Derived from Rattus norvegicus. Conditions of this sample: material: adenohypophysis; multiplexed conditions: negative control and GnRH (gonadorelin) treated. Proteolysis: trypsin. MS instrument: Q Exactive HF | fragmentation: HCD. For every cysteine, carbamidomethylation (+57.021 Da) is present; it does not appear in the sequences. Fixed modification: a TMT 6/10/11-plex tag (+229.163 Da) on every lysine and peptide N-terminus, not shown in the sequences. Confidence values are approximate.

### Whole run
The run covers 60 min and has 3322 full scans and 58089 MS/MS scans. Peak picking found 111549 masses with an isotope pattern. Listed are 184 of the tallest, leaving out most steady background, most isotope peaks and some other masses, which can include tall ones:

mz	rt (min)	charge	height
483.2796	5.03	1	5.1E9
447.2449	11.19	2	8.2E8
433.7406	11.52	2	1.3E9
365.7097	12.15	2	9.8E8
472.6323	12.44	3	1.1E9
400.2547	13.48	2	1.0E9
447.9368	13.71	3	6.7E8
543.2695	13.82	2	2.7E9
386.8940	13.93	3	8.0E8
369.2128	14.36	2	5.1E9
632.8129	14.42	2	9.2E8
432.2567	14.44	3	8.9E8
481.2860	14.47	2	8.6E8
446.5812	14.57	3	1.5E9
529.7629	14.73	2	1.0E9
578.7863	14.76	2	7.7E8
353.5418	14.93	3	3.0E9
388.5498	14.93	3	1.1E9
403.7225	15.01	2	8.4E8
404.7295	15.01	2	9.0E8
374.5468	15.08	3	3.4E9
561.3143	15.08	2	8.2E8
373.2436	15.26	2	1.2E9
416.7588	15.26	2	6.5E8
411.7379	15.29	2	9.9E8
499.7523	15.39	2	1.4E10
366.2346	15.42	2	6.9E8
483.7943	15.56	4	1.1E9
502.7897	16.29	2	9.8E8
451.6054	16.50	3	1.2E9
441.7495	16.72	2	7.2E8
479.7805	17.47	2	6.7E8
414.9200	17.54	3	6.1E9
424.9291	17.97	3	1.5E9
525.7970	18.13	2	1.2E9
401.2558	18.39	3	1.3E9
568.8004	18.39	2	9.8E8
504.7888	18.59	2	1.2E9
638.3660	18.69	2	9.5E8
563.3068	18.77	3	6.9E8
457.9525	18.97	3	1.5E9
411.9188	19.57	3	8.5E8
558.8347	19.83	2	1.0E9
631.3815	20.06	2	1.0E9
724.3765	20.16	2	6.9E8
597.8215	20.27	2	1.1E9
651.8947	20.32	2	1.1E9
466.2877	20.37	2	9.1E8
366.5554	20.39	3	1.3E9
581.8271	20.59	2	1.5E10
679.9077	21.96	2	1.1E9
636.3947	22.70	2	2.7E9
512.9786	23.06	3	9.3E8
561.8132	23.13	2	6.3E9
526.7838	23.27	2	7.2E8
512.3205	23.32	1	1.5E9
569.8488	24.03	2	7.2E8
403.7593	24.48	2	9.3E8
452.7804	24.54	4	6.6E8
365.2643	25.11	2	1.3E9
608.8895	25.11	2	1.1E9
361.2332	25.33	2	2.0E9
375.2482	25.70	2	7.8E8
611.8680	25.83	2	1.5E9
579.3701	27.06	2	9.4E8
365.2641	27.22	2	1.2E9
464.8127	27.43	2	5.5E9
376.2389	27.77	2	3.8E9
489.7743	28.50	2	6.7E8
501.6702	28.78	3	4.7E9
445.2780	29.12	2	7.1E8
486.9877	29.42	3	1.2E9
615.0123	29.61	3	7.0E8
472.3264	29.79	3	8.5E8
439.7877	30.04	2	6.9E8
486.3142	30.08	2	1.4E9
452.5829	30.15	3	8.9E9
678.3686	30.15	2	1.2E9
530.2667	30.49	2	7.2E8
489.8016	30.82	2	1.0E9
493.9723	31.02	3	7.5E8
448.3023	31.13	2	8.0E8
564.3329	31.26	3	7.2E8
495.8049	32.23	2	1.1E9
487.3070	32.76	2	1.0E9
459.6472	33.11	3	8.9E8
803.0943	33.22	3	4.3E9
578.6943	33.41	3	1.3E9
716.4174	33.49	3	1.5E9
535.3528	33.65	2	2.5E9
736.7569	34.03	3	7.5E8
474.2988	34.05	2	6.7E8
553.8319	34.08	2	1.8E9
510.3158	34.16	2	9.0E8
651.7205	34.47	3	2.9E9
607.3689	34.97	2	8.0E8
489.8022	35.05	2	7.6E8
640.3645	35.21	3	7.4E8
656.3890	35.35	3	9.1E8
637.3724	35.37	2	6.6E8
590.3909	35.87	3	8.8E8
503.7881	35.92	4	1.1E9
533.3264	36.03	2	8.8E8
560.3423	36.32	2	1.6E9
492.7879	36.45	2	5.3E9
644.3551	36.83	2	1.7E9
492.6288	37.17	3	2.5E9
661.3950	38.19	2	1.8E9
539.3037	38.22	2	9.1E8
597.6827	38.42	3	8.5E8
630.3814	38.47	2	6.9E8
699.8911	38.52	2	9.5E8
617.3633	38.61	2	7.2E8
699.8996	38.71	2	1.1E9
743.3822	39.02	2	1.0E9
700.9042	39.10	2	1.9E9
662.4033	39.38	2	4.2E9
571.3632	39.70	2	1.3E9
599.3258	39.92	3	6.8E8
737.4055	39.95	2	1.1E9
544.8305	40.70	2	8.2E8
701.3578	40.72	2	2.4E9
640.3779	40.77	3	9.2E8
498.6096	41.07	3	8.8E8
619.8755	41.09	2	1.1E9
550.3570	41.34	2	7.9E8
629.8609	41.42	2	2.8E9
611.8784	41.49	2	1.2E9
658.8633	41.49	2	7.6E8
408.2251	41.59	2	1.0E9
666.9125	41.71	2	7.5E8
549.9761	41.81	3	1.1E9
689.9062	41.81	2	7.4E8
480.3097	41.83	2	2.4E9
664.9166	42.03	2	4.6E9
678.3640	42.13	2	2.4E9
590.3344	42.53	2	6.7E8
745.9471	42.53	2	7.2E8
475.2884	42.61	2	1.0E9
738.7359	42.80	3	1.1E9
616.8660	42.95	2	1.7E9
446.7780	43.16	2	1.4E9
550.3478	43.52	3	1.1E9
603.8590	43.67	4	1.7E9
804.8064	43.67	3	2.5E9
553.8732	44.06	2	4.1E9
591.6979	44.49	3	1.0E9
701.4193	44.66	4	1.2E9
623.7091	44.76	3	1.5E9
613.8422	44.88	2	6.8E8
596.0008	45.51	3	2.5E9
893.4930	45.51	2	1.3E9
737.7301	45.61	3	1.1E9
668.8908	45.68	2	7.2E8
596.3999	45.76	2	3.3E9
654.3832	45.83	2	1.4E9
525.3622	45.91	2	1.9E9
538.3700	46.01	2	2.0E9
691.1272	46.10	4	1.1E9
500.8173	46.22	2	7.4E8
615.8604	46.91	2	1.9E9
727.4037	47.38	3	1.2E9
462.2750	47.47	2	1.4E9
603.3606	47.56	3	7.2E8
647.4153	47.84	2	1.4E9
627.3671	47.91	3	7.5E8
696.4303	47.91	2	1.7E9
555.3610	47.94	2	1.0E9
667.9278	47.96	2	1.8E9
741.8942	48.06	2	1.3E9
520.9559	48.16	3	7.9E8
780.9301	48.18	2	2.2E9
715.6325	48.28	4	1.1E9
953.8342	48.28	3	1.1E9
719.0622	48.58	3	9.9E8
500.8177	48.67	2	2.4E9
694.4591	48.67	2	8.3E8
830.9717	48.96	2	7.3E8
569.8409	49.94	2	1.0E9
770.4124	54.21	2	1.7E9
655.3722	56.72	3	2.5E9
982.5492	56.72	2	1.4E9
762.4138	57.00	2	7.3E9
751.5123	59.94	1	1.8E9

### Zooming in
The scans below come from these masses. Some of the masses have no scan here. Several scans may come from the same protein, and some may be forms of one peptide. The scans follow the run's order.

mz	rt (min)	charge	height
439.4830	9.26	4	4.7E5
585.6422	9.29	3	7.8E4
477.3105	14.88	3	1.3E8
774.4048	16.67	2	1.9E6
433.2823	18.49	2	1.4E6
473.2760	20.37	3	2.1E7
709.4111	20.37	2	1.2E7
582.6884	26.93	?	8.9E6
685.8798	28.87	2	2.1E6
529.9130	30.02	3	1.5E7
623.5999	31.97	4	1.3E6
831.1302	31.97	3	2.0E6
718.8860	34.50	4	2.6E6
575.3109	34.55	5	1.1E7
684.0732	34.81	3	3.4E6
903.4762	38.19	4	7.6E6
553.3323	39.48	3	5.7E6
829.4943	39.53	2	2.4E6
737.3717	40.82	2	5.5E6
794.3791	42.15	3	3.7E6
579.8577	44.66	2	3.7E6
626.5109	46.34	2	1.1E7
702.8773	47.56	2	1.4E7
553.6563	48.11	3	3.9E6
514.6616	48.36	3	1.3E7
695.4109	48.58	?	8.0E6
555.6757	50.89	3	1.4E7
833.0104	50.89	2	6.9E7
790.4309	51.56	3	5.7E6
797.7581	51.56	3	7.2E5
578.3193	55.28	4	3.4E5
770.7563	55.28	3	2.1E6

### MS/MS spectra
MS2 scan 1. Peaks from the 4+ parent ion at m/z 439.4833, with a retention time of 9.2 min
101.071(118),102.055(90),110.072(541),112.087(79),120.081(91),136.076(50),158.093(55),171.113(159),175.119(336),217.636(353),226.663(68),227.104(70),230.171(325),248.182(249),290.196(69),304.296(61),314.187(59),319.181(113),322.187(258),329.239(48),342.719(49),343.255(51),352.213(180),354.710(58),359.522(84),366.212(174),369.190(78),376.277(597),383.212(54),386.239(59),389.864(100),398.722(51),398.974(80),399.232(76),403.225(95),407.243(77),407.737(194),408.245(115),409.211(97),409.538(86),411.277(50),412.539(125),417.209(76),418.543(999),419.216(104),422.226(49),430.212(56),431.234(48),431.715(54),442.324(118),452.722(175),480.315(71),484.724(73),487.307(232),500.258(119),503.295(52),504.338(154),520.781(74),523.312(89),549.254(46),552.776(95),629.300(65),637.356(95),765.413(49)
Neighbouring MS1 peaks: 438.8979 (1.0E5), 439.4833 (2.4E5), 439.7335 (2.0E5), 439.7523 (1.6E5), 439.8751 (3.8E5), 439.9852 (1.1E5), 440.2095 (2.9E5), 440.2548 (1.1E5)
Top candidate: IHNHM(ox)PEM(ox)QK
P(correct): 99%
Source protein: OXA1L, mitochondrial inner membrane protein (Oxa1l, D3ZRH1)
Peak identities: immonium Q = 101.071, immonium E = 102.055, immonium H = 110.072, cleaved tag = 230.171, b1 = 343.255, b4++ = 366.212, y1 = 376.277, b2 = 480.315, y2-NH3 = 487.307, y2 = 504.338, b7++ = 552.776, y8-H2O++ = 629.300

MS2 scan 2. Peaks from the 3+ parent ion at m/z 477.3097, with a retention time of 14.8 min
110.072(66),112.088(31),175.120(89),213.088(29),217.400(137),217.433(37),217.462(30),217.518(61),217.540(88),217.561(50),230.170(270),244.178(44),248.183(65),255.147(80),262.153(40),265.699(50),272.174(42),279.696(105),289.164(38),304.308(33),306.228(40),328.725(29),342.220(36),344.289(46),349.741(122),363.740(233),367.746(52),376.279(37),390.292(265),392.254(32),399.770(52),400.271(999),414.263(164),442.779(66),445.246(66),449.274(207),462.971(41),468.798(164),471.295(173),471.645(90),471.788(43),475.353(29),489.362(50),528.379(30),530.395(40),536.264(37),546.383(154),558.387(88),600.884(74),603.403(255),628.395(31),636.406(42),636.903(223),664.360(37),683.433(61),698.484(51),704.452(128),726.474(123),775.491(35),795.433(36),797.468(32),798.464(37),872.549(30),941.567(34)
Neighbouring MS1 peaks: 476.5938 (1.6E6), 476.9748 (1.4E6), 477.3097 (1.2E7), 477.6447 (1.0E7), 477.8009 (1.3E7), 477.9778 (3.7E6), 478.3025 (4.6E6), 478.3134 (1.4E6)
Top candidate: no peptide assigned

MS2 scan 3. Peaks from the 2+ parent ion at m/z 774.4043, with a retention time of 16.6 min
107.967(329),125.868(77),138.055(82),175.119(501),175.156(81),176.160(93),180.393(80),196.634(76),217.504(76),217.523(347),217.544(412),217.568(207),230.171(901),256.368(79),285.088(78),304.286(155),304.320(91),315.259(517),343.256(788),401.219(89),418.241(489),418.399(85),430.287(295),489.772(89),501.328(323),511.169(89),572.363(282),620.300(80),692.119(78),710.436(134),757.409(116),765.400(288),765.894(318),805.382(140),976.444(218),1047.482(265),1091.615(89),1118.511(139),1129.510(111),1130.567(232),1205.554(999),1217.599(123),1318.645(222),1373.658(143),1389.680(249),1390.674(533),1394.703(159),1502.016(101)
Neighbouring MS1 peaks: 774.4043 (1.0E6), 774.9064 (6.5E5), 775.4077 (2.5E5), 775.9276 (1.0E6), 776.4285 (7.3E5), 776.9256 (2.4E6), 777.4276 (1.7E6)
Top candidate: ISAAGNSGNESGVR
P(correct): 99%
Source protein: Interferon-induced helicase C domain-containing protein 1 (Ifih1, A6HLW0)
Peak identities: y1 = 175.119, cleaved tag = 230.171, a1 = 315.259, b1 = 343.256, y4-NH3 = 401.219, y4 = 418.241, b2 = 430.287, b3 = 501.328, b4 = 572.363, prec-H2O++ = 765.400, prec-NH3++ = 765.894, y8 = 805.382, y10 = 976.444, y11 = 1047.482, y12 = 1118.511, b10 = 1130.567, y13 = 1205.554, b11 = 1217.599

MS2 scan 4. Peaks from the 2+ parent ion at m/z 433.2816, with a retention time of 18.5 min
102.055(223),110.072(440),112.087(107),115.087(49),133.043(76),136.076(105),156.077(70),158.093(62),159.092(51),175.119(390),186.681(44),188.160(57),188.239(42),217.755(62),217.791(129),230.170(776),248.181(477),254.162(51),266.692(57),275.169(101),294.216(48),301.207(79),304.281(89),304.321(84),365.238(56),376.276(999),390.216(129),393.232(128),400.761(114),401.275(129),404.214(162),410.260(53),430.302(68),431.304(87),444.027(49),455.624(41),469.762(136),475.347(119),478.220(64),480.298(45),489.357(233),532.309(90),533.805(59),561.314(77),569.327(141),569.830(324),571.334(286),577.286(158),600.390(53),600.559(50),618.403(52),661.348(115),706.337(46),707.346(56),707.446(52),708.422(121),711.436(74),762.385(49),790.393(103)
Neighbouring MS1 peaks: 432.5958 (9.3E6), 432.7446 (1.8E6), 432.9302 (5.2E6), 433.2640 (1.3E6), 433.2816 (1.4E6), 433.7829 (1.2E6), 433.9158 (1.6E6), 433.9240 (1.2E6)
Top candidate: no reliable match

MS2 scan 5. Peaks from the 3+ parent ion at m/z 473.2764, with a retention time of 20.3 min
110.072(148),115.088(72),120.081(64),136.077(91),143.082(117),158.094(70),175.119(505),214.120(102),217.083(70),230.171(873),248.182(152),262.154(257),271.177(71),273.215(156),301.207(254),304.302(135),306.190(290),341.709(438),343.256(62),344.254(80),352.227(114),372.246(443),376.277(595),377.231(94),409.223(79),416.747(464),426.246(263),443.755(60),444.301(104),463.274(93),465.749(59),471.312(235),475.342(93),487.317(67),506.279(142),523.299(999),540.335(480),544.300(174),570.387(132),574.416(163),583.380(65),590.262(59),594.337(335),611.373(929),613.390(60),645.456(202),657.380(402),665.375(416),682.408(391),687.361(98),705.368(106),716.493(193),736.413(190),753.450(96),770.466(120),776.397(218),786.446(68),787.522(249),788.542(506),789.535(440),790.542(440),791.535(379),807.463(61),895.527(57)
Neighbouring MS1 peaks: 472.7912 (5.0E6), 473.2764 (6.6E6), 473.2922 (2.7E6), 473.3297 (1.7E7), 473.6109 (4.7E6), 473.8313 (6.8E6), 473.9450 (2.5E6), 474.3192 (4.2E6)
Top candidate: AAPAAAAAAPPGPR
P(correct): 99%
Source protein: Dihydrolipoyllysine-residue acetyltransferase component of pyruvate dehydrogenase complex, mitochondrial (Dlat, P08461)
Peak identities: internal-AA-CO = 115.088, internal-AA = 143.082, y1-NH3 = 158.094, y1 = 175.119, internal-AAA = 214.120, cleaved tag = 230.171, y5++ = 262.154, a1 = 273.215, b1 = 301.207, a2 = 344.254, b2 = 372.246, y4-NH3 = 409.223, y4 = 426.246, y5-NH3 = 506.279, y5 = 523.299, b4 = 540.335, a5 = 583.380, y6 = 594.337, b5 = 611.373, y7 = 665.375, b6 = 682.408, y8 = 736.413, b7 = 753.450, b9 = 895.527

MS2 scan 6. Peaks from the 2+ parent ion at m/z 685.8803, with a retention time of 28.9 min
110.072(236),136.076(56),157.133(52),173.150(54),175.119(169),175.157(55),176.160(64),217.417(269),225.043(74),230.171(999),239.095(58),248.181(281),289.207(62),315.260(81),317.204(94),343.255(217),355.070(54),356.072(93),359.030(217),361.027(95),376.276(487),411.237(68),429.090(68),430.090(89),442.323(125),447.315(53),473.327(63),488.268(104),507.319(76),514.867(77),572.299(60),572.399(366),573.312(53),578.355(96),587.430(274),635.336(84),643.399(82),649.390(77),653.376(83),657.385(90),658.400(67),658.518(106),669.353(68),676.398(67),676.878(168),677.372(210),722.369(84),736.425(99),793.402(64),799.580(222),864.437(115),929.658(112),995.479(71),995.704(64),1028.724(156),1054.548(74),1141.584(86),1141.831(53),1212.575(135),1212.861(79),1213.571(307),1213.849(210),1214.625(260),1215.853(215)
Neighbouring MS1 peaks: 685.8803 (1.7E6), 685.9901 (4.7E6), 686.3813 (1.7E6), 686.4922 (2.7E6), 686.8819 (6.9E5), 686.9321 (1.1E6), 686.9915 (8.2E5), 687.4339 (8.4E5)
Top candidate: SGNFSAAMK
P(correct): 99%
Source protein: Protein SON (Son, F1MAQ7)
Peak identities: cleaved tag = 230.171, a1 = 289.207, b1 = 317.204, y1 = 376.276, b3 = 488.268, y2 = 507.319, y3 = 578.355, b4 = 635.336, y4 = 649.390, prec-H2O++ = 676.878, prec-NH3++ = 677.372, b5 = 722.369, y5 = 736.425, b6 = 793.402, b7 = 864.437, b8 = 995.479, y8 = 1054.548

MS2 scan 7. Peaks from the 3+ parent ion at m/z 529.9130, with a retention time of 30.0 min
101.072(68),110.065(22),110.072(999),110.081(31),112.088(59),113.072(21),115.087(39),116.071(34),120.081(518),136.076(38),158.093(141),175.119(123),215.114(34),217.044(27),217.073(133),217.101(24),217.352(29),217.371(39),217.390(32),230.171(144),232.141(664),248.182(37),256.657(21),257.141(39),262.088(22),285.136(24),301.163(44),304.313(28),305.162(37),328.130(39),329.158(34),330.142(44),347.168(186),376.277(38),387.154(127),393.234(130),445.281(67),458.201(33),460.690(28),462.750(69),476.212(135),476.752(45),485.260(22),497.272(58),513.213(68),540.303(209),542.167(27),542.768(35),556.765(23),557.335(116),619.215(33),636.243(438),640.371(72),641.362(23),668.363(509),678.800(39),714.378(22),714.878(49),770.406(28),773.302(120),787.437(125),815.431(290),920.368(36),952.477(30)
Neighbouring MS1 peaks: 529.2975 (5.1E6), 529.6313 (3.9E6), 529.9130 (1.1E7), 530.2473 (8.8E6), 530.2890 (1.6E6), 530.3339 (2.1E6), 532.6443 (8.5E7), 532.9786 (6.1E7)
Top candidate: YFQFHCEN(deam)GR
P(correct): 99%
Source protein: Sortilin-related receptor (Sorl1, P0DSP1)
Peak identities: immonium Q = 101.072, immonium H = 110.072, immonium R-NH3 = 112.088, immonium F = 120.081, immonium Y = 136.076, y1-NH3 = 158.093, y1 = 175.119, y2-NH3 = 215.114, cleaved tag = 230.171, y2 = 232.141, internal-FH-CO = 257.141, internal-FH = 285.136, y3-H2O = 329.158, y3-NH3 = 330.142, y3 = 347.168, y6++ = 387.154, b1 = 393.234, y4-H2O = 458.201, y7++ = 460.690, y4 = 476.212, b5++ = 476.752, b2 = 540.303, internal-HCEN(deam) = 542.167, b6++ = 556.765, y5-NH3 = 619.215, y5 = 636.243, a3 = 640.371, b3 = 668.363, b8++ = 678.800, y6 = 773.302, a4 = 787.437, b4 = 815.431, y7 = 920.368

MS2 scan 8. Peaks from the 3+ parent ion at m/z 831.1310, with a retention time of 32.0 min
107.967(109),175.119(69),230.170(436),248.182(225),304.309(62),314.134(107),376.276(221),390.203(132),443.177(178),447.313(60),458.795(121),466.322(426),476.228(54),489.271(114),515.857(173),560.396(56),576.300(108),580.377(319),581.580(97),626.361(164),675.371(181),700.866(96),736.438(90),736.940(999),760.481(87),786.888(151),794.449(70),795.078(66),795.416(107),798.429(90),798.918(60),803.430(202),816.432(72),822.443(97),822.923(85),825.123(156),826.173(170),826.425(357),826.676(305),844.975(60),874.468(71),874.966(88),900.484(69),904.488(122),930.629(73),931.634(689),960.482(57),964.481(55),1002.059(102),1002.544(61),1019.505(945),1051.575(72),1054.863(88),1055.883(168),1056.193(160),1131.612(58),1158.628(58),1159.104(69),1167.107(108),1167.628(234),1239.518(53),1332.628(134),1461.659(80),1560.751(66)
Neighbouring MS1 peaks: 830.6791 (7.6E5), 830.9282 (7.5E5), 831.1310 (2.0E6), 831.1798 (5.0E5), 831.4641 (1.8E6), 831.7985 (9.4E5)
Top candidate: CVSVQTDPTDEVPTKK
P(correct): 99%
Source protein: Protein SON (Son, F1MAQ7)
Peak identities: cleaved tag = 230.170, internal-TDP = 314.134, y1 = 376.276, b1 = 390.203, internal-PTDE = 443.177, y4++ = 466.322, b2 = 489.271, y5++ = 515.857, b3 = 576.300, y6++ = 580.377, b4 = 675.371, y9++ = 736.940, y10++ = 794.449, b5 = 803.430, prec-H2O+++ = 825.123, y11++ = 844.975, y12-NH3++ = 900.484, b6 = 904.488, y4 = 931.634, y14++ = 1002.059, b7 = 1019.505, b10 = 1332.628, b11 = 1461.659, b12 = 1560.751

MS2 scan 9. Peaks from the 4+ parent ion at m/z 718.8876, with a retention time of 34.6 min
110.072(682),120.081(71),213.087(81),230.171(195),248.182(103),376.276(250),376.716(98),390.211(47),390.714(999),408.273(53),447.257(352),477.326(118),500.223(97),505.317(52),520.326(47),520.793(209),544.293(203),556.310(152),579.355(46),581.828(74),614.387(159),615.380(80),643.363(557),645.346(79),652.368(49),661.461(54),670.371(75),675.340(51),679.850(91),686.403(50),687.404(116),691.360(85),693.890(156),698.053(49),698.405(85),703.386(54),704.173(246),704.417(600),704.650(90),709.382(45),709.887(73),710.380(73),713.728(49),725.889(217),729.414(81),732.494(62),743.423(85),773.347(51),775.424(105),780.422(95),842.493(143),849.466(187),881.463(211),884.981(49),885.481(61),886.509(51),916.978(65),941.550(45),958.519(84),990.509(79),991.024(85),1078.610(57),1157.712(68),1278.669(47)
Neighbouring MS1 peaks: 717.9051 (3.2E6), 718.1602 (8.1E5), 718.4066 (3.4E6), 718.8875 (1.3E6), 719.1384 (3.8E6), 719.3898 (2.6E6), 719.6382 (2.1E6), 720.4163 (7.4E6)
Top candidate: GGAEVHIFAPDVPQM(ox)HVIDHTK
P(correct): 99%
Source protein: ES1 protein homolog, mitochondrial (P56571)
Peak identities: immonium H = 110.072, immonium F = 120.081, internal-PD = 213.087, cleaved tag = 230.171, y1 = 376.276, b6++ = 390.714, b7++ = 447.257, y2 = 477.326, b8++ = 520.793, b4 = 544.293, b9++ = 556.310, y3 = 614.387, b5 = 643.363, y10-CH4SO++ = 693.890, y10++ = 725.889, y4 = 729.414, y11-CH4SO++ = 743.423, y11++ = 775.424, b6 = 780.422, y5 = 842.493, y13-CH4SO++ = 849.466, y13++ = 881.463, y14-CH4SO++ = 884.981, y14-CH4SO++ M+1 = 885.481, y14++ = 916.978, y15-CH4SO++ = 958.519, y15++ = 990.509

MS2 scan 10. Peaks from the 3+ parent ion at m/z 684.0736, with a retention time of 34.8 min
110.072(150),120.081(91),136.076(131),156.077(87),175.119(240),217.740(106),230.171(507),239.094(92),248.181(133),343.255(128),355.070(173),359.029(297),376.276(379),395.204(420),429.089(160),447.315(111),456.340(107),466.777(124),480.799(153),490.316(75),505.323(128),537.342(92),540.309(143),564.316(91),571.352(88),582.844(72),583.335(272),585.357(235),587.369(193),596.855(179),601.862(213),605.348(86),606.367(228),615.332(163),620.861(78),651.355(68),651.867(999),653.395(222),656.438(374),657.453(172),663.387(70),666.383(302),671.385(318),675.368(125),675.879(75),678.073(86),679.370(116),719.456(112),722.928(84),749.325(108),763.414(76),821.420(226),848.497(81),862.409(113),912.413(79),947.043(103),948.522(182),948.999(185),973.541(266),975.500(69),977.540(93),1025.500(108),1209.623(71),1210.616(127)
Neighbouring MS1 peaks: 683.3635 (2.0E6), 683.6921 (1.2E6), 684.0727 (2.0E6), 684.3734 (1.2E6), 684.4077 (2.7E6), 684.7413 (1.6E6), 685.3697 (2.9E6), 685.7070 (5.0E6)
Top candidate: KSGGATIEELTEK
P(correct): 99%
Source protein: Protein SON (Son, F1MAQ7)
Peak identities: cleaved tag = 230.171, y1 = 376.276, b6++ = 480.799, y2 = 505.323, b7++ = 537.342, b8++ = 601.862, y3 = 606.367, y10-H2O++ = 651.355, b9++ = 666.383, prec-H2O+++ = 678.073, y4 = 719.456, b10++ = 722.928, y5 = 848.497, y6 = 977.540
Probably mixed in: LLVSSEDYGR/2 at m/z 684.37, with y1 = 175.119, y3 = 395.204, b2 = 456.340, y8 = 912.413, b7 = 973.541, y9 = 1025.500

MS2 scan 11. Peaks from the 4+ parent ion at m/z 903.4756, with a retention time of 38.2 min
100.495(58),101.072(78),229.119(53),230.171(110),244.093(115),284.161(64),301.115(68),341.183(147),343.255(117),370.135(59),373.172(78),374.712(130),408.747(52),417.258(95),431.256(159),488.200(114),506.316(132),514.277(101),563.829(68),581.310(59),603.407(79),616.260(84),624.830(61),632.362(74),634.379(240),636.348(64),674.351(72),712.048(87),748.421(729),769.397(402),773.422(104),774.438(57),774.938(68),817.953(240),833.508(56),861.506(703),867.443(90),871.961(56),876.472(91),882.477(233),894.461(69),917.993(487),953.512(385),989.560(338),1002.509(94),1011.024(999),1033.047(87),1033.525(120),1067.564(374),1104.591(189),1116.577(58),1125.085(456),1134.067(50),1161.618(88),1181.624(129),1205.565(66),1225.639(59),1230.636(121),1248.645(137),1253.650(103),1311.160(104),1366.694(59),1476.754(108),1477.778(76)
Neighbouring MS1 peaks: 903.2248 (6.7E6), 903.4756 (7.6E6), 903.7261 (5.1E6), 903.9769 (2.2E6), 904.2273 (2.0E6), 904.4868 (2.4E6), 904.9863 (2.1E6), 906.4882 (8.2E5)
Top candidate: no confident match

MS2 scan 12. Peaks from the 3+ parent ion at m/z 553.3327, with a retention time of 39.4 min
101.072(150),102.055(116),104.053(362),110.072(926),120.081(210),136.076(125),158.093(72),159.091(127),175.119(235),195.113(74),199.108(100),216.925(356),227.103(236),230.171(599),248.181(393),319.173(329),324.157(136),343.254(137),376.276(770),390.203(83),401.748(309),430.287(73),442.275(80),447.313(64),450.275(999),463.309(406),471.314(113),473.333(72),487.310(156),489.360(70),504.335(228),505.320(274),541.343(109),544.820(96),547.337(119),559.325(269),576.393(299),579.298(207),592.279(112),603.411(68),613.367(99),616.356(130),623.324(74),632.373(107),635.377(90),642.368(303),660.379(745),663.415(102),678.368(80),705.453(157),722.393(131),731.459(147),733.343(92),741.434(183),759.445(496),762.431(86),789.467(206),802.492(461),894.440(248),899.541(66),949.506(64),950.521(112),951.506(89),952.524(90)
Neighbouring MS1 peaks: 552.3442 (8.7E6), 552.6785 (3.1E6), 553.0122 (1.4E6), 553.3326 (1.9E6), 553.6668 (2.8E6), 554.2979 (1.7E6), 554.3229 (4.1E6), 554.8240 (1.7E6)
Top candidate: SLETVPPEISK
P(correct): 98%
Source protein: Protein SON (Son, F1MAQ7)
Peak identities: immonium E = 102.055, cleaved tag = 230.171, internal-PPE = 324.157, y1 = 376.276, y5++ = 401.748, b2 = 430.287, y6++ = 450.275, y2 = 463.309, b3 = 559.325, y3 = 576.393, b4-H2O = 642.368, b4 = 660.379, b5-H2O = 741.434, b5 = 759.445, y5 = 802.492, y6 = 899.541

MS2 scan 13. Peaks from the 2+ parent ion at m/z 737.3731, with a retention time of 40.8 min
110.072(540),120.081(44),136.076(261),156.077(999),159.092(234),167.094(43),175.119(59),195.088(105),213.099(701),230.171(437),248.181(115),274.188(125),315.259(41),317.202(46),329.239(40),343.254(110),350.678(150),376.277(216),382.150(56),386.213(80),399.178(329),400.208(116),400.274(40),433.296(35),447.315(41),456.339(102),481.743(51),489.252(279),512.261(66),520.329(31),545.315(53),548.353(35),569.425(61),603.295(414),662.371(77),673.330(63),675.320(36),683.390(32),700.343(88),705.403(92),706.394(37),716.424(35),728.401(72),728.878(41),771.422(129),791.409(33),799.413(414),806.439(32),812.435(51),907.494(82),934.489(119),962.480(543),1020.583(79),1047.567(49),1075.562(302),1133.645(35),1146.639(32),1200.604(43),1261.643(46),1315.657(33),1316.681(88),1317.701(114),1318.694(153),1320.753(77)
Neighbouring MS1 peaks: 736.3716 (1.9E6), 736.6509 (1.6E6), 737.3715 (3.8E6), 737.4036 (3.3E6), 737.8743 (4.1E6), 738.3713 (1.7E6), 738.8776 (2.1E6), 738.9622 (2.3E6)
Top candidate: SGDNPVYIWGH
P(correct): 99%
Source protein: Lysophosphatidylserine lipase ABHD12 (Abhd12, Q6AYT7)
Peak identities: immonium H = 110.072, immonium Y = 136.076, y1 = 156.077, immonium W = 159.092, y2-H2O = 195.088, y2 = 213.099, cleaved tag = 230.171, b1 = 317.202, y3 = 399.178, b3 = 489.252, y4 = 512.261, b4 = 603.295, y5 = 675.320, b5 = 700.343, a6 = 771.422, b6 = 799.413, a7 = 934.489, b7 = 962.480, a8 = 1047.567, b8 = 1075.562, b9 = 1261.643

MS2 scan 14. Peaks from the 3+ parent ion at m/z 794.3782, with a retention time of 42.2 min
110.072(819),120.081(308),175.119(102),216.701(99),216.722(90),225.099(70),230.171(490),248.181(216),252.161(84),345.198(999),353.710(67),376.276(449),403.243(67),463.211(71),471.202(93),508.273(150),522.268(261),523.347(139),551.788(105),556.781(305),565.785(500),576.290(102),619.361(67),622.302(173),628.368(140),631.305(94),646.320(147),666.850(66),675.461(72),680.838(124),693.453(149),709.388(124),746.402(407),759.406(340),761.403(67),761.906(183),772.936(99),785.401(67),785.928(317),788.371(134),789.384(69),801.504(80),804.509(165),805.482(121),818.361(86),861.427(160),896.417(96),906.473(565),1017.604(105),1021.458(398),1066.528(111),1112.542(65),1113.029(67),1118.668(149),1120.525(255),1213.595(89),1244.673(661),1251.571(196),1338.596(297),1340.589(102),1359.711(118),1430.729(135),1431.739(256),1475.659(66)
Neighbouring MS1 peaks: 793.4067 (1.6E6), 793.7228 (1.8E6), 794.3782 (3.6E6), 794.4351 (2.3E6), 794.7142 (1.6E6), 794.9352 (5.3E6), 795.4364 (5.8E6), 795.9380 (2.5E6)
Top candidate: QQCLFHSMVCDGIIQCR
P(correct): 99%
Source protein: Sortilin-related receptor (Sorl1, P0DSP1)
Peak identities: immonium H = 110.072, immonium F = 120.081, y1 = 175.119, internal-HS = 225.099, cleaved tag = 230.171, y5++ = 345.198, y3 = 463.211, b6++ = 522.268, b7-H2O++ = 556.781, b7++ = 565.785, y4 = 576.290, b8-H2O++ = 622.302, b8++ = 631.305, b3 = 646.320, b9++ = 680.838, y6 = 746.402, b4 = 759.406, prec-H2O+++ = 788.371, b11++ = 818.361, y7 = 861.427, b5 = 906.473, y8 = 1021.458, b7-H2O = 1112.542, y9 = 1120.525, y10 = 1251.571, y11 = 1338.596, y12 = 1475.659

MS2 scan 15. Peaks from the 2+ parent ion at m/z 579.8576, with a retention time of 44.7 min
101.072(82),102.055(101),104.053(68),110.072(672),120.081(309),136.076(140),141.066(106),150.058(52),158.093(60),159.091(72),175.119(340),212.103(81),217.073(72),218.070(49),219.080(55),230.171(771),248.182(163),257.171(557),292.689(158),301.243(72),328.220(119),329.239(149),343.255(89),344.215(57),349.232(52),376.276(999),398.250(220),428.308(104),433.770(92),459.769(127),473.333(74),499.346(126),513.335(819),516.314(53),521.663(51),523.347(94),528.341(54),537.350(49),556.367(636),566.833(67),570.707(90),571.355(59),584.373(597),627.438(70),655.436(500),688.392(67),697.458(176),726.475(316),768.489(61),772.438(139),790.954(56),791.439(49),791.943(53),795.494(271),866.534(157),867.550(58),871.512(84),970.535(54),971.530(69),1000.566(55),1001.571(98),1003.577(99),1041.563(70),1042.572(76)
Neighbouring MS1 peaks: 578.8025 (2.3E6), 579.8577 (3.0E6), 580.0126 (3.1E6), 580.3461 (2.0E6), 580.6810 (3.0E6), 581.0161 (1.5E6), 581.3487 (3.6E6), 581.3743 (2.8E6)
Top candidate: NVLSEVLR
P(correct): 90%
Source protein: Crystallin beta-gamma domain containing 3 (Crybg3, M0RDY6)
Peak identities: immonium E = 102.055, y1-NH3 = 158.093, y1 = 175.119, cleaved tag = 230.171, b1 = 344.215, y4 = 516.314, b3 = 556.367, b5 = 772.438, b6 = 871.512

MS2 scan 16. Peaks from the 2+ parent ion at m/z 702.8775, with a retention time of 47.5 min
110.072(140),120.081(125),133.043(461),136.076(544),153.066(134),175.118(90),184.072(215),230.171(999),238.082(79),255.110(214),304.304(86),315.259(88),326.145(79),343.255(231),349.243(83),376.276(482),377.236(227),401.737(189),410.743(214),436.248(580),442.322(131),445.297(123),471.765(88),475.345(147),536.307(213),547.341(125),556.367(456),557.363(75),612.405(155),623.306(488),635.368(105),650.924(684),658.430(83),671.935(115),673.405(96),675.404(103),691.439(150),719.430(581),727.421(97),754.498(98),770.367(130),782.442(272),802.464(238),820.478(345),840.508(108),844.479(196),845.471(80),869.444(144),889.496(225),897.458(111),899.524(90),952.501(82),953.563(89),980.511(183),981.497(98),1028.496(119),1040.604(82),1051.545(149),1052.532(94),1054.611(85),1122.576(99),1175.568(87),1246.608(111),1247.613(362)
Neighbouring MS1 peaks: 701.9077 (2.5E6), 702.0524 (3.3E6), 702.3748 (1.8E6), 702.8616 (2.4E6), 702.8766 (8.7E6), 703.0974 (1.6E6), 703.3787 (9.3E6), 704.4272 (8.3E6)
Top candidate: FMDFVCK
P(correct): 99%
Source protein: Sortilin-related receptor (Sorl1, P0DSP1)
Peak identities: immonium F = 120.081, immonium C(cam) = 133.043, cleaved tag = 230.171, a1 = 349.243, y1 = 376.276, b1 = 377.236, y2 = 536.307, b3 = 623.306, y3 = 635.368, b4 = 770.367, y4 = 782.442, b5 = 869.444, y5 = 897.458, y6 = 1028.496

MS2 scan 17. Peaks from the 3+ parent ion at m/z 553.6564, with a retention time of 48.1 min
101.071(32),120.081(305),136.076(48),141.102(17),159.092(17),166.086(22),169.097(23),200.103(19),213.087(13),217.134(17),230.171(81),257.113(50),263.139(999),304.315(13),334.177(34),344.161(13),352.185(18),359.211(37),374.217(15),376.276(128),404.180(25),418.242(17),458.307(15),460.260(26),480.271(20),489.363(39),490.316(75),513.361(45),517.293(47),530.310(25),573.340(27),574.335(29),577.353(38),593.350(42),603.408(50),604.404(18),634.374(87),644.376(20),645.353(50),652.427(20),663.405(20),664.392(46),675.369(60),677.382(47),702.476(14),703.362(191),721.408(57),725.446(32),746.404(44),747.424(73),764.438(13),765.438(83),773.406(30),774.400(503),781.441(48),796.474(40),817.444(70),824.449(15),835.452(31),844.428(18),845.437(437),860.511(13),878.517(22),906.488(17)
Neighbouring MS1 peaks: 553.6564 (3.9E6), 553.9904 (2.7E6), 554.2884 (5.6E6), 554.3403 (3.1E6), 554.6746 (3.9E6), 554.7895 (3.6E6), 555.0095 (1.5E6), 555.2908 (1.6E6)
Top candidate: STVFTIFGSNK
P(correct): 99%
Source protein: Sortilin-related receptor (Sorl1, P0DSP1)
Peak identities: immonium F = 120.081, cleaved tag = 230.171, y1 = 376.276, b2 = 418.242, y2 = 490.316, y3 = 577.353, y4 = 634.374, b4 = 664.392, b5-H2O = 747.424, b5 = 765.438, y5 = 781.441, b6-H2O = 860.511, b6 = 878.517

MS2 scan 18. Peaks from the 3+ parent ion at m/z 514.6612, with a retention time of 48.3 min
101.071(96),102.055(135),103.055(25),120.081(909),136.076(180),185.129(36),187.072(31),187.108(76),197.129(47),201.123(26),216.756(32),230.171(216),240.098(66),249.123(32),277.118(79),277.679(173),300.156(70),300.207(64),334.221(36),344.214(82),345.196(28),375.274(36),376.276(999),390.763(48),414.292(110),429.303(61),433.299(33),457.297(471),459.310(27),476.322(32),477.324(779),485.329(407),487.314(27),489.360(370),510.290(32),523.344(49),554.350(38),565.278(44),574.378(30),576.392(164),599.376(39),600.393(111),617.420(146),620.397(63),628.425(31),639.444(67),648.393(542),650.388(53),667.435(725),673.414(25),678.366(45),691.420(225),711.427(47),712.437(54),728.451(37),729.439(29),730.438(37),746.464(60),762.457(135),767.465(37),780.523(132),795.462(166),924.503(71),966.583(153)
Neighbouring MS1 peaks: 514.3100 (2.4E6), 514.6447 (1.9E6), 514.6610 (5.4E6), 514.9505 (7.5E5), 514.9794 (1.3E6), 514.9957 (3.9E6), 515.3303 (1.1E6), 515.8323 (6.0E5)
Top candidate: VQPLLISADK
P(correct): 95%
Source protein: PHD finger protein 21B (Phf21b, A0ABK0LLJ6)
Peak identities: immonium Q = 101.071, cleaved tag = 230.171, y1 = 376.276, a2 = 429.303, b2 = 457.297, b3 = 554.350, a4 = 639.444, b4 = 667.435, y5 = 762.457, b5 = 780.523
Probably mixed in: ALAYFEQLK/3 at m/z 514.31, with b2 = 414.292, b3 = 485.329, y2 = 489.360, y3 = 617.420, b4 = 648.393, y4 = 746.464, b5 = 795.462, b6 = 924.503

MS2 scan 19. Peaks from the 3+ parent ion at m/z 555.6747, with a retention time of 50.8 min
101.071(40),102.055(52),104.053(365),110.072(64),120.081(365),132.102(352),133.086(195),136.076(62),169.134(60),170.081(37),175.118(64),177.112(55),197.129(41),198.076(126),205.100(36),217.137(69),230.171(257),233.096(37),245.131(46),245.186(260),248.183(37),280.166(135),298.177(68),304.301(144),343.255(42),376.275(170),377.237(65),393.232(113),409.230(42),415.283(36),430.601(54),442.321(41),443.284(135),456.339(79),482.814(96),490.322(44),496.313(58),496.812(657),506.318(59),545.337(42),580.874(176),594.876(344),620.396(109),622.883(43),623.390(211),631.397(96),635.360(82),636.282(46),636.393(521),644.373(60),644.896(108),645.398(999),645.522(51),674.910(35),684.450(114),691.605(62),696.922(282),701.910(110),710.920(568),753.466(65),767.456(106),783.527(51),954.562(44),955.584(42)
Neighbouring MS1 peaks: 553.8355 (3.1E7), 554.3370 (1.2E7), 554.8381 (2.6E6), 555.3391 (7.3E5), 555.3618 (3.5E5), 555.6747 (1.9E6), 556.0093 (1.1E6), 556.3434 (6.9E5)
Top candidate: YLEKPVTMLL
P(correct): 99%
Source protein: Dihydrolipoyllysine-residue acetyltransferase component of pyruvate dehydrogenase complex, mitochondrial (Dlat, P08461)
Peak identities: immonium E = 102.055, immonium M = 104.053, y1 = 132.102, immonium Y = 136.076, internal-PV-CO = 169.134, internal-PV = 197.129, internal-TM-CO = 205.100, internal-ML-CO = 217.137, cleaved tag = 230.171, internal-TM = 233.096, internal-ML = 245.131, y2 = 245.186, internal-PVT-H2O = 280.166, internal-PVT = 298.177, b1 = 393.232, b4++ = 496.812, b2 = 506.318, b5++ = 545.337, b6++ = 594.876, b3 = 635.360, b7-H2O++ = 636.393, b7++ = 645.398, b8-H2O++ = 701.910, b8++ = 710.920, b9++ = 767.456

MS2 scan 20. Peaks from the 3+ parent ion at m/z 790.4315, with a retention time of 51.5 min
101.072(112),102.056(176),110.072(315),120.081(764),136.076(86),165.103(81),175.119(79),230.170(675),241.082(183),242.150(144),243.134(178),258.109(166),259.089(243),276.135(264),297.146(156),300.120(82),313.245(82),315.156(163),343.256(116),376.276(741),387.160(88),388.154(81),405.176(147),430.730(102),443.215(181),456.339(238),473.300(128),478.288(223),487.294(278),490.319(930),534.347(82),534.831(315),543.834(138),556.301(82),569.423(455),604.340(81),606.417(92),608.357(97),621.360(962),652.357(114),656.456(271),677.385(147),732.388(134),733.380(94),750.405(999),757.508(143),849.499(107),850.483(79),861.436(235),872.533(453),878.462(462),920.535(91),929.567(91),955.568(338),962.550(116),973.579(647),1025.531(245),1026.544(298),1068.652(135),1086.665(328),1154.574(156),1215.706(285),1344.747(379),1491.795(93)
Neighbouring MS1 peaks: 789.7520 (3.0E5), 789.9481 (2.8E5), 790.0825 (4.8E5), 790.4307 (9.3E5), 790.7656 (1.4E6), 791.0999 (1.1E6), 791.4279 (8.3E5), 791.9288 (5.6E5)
Top candidate: LILSTDTLEEFQEMNK
P(correct): 99%
Source protein: Ubiquinol-cytochrome-c reductase complex assembly factor 2 (Uqcc2, B5DFN3)
Peak identities: immonium Q = 101.072, immonium E = 102.056, immonium F = 120.081, cleaved tag = 230.170, internal-LE = 243.134, internal-QE = 258.109, internal-FQ = 276.135, b1 = 343.256, y1 = 376.276, internal-EFQ = 405.176, y5-H2O++ = 430.730, b2 = 456.339, y2 = 490.319, b3 = 569.423, y3-NH3 = 604.340, y3 = 621.360, b4 = 656.456, y4-H2O = 732.388, y4-NH3 = 733.380, y4 = 750.405, b5 = 757.508, y5-NH3 = 861.436, b6 = 872.533, y5 = 878.462, b7-H2O = 955.568, b7 = 973.579, y6 = 1025.531, b8-H2O = 1068.652, b8 = 1086.665, y7 = 1154.574, b9 = 1215.706, b10 = 1344.747

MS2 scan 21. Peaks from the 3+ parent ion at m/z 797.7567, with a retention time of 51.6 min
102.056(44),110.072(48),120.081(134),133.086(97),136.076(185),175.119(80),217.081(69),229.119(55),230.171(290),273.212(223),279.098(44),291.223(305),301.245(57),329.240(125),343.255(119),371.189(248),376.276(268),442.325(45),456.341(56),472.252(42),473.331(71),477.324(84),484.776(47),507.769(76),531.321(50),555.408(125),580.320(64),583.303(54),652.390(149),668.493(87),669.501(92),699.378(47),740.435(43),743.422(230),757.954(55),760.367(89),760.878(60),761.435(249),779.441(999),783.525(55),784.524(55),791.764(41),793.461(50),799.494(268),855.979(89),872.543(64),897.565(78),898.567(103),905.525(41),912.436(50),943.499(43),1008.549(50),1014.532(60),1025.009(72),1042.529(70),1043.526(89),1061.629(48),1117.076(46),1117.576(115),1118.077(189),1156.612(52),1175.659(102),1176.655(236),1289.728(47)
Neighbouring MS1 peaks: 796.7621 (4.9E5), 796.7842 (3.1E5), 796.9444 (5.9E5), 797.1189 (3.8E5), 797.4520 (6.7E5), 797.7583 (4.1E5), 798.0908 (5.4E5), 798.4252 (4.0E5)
Top candidate: unknown

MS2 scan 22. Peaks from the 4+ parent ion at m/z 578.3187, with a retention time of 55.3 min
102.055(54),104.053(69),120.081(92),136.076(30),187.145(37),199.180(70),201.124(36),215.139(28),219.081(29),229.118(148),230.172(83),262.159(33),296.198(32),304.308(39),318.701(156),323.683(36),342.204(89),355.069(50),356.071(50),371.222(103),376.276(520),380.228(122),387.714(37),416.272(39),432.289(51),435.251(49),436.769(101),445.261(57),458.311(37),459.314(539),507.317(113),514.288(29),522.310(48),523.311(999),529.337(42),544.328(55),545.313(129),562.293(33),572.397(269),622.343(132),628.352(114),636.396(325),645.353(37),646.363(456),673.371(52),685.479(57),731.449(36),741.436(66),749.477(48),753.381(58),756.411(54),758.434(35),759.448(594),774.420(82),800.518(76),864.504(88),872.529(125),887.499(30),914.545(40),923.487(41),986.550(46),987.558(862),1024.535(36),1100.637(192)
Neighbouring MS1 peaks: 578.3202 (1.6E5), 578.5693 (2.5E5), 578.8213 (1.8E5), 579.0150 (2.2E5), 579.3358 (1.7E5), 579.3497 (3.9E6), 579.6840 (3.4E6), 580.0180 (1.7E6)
Top candidate: SQVETLASQLTGLMDMK
P(correct): 99%
Source protein: Sortilin-related receptor (Sorl1, P0DSP1)
Peak identities: immonium E = 102.055, immonium M = 104.053, cleaved tag = 230.172, y1 = 376.276, b2 = 445.261, y2 = 507.317, b3 = 544.328, y3 = 622.343, b4 = 673.371, y4 = 753.381, b5-H2O = 756.411, b5 = 774.420, b6 = 887.499, y6 = 923.487, y7 = 1024.535

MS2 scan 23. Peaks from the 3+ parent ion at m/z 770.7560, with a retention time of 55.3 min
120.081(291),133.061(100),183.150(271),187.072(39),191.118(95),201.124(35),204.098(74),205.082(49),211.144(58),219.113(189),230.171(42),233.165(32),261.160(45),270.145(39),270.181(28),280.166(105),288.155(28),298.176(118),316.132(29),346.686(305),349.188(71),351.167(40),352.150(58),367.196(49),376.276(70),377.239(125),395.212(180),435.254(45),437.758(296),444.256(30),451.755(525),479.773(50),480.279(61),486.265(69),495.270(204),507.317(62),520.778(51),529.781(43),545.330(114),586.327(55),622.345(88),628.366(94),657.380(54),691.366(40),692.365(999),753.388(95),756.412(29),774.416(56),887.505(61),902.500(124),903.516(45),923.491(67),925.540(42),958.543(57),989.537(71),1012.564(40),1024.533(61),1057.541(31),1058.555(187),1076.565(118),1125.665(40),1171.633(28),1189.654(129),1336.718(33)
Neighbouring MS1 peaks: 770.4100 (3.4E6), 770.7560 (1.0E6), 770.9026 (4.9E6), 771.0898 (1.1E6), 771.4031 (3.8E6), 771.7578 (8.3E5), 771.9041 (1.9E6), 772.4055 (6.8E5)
The same neutral mass as scan 22, in a different charge state and at about the same time. The peaks in common include that scan's b5, b6, y1, y2, y3, y4, y6 and y7.
Top candidate: SQVETLASQLTGLMDMK
P(correct): 90%
Source protein: Sortilin-related receptor (Sorl1, P0DSP1)
Peak identities: cleaved tag = 230.171, y1 = 376.276, y2 = 507.317, y3 = 622.345, y4 = 753.388, b5-H2O = 756.412, b5 = 774.416, b6 = 887.505, y6 = 923.491, b7 = 958.543, y7 = 1024.533

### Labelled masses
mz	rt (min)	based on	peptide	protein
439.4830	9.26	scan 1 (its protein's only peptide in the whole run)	IHNHM(ox)PEM(ox)QK	Oxa1l (rests on one peptide)
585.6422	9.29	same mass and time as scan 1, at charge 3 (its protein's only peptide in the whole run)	IHNHM(ox)PEM(ox)QK	Oxa1l (rests on one peptide)
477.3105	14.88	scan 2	unknown	-
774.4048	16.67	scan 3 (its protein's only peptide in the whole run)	ISAAGNSGNESGVR	Ifih1 (rests on one peptide)
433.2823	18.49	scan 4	unknown	-
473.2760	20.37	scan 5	AAPAAAAAAPPGPR	Dlat
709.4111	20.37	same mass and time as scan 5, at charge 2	AAPAAAAAAPPGPR	Dlat
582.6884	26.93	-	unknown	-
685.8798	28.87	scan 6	SGNFSAAMK	Son
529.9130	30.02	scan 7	YFQFHCEN(deam)GR	Sorl1
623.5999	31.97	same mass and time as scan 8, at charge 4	CVSVQTDPTDEVPTKK	Son
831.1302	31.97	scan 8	CVSVQTDPTDEVPTKK	Son
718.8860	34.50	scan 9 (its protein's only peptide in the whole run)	GGAEVHIFAPDVPQM(ox)HVIDHTK	ES1 protein homolog, mitochondrial (P56571) (rests on one peptide)
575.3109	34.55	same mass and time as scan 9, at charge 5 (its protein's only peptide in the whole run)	GGAEVHIFAPDVPQM(ox)HVIDHTK	ES1 protein homolog, mitochondrial (P56571) (rests on one peptide)
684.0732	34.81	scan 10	KSGGATIEELTEK	Son
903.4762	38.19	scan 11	unknown	-
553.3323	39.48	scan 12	SLETVPPEISK	Son
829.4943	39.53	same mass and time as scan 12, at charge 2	SLETVPPEISK	Son
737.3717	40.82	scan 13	SGDNPVYIWGH	Abhd12
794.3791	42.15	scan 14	QQCLFHSMVCDGIIQCR	Sorl1
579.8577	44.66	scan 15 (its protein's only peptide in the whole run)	NVLSEVLR	Crybg3 (rests on one peptide)
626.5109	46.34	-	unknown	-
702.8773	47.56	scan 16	FMDFVCK	Sorl1
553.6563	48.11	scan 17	STVFTIFGSNK	Sorl1
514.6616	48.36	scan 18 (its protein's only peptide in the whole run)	VQPLLISADK	Phf21b (rests on one peptide)
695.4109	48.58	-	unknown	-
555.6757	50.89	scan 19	YLEKPVTMLL	Dlat
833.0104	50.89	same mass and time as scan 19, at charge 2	YLEKPVTMLL	Dlat
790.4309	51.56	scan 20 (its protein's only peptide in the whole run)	LILSTDTLEEFQEMNK	Uqcc2 (rests on one peptide)
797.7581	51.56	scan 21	unknown	-
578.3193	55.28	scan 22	SQVETLASQLTGLMDMK	Sorl1
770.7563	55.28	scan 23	SQVETLASQLTGLMDMK	Sorl1

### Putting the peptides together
- Scans 5 and 19: 2 peptides of Dihydrolipoyllysine-residue acetyltransferase component of pyruvate dehydrogenase complex, mitochondrial (Dlat, P08461). These scans cover residues 383-396 and 623-632 of its 632 residues.
- Scans 6, 8, 10 and 12: 4 peptides of Protein SON (Son, F1MAQ7). These scans cover residues 92-107, 276-286, 2116-2128 and 2377-2385 of its 2446 residues.
- Scans 7, 14, 16, 17, 22 and 23: 5 peptides of Sortilin-related receptor (Sorl1, P0DSP1). These scans cover residues 594-604, 992-1008, 1278-1284, 1287-1303 and 1371-1380 of its 2215 residues.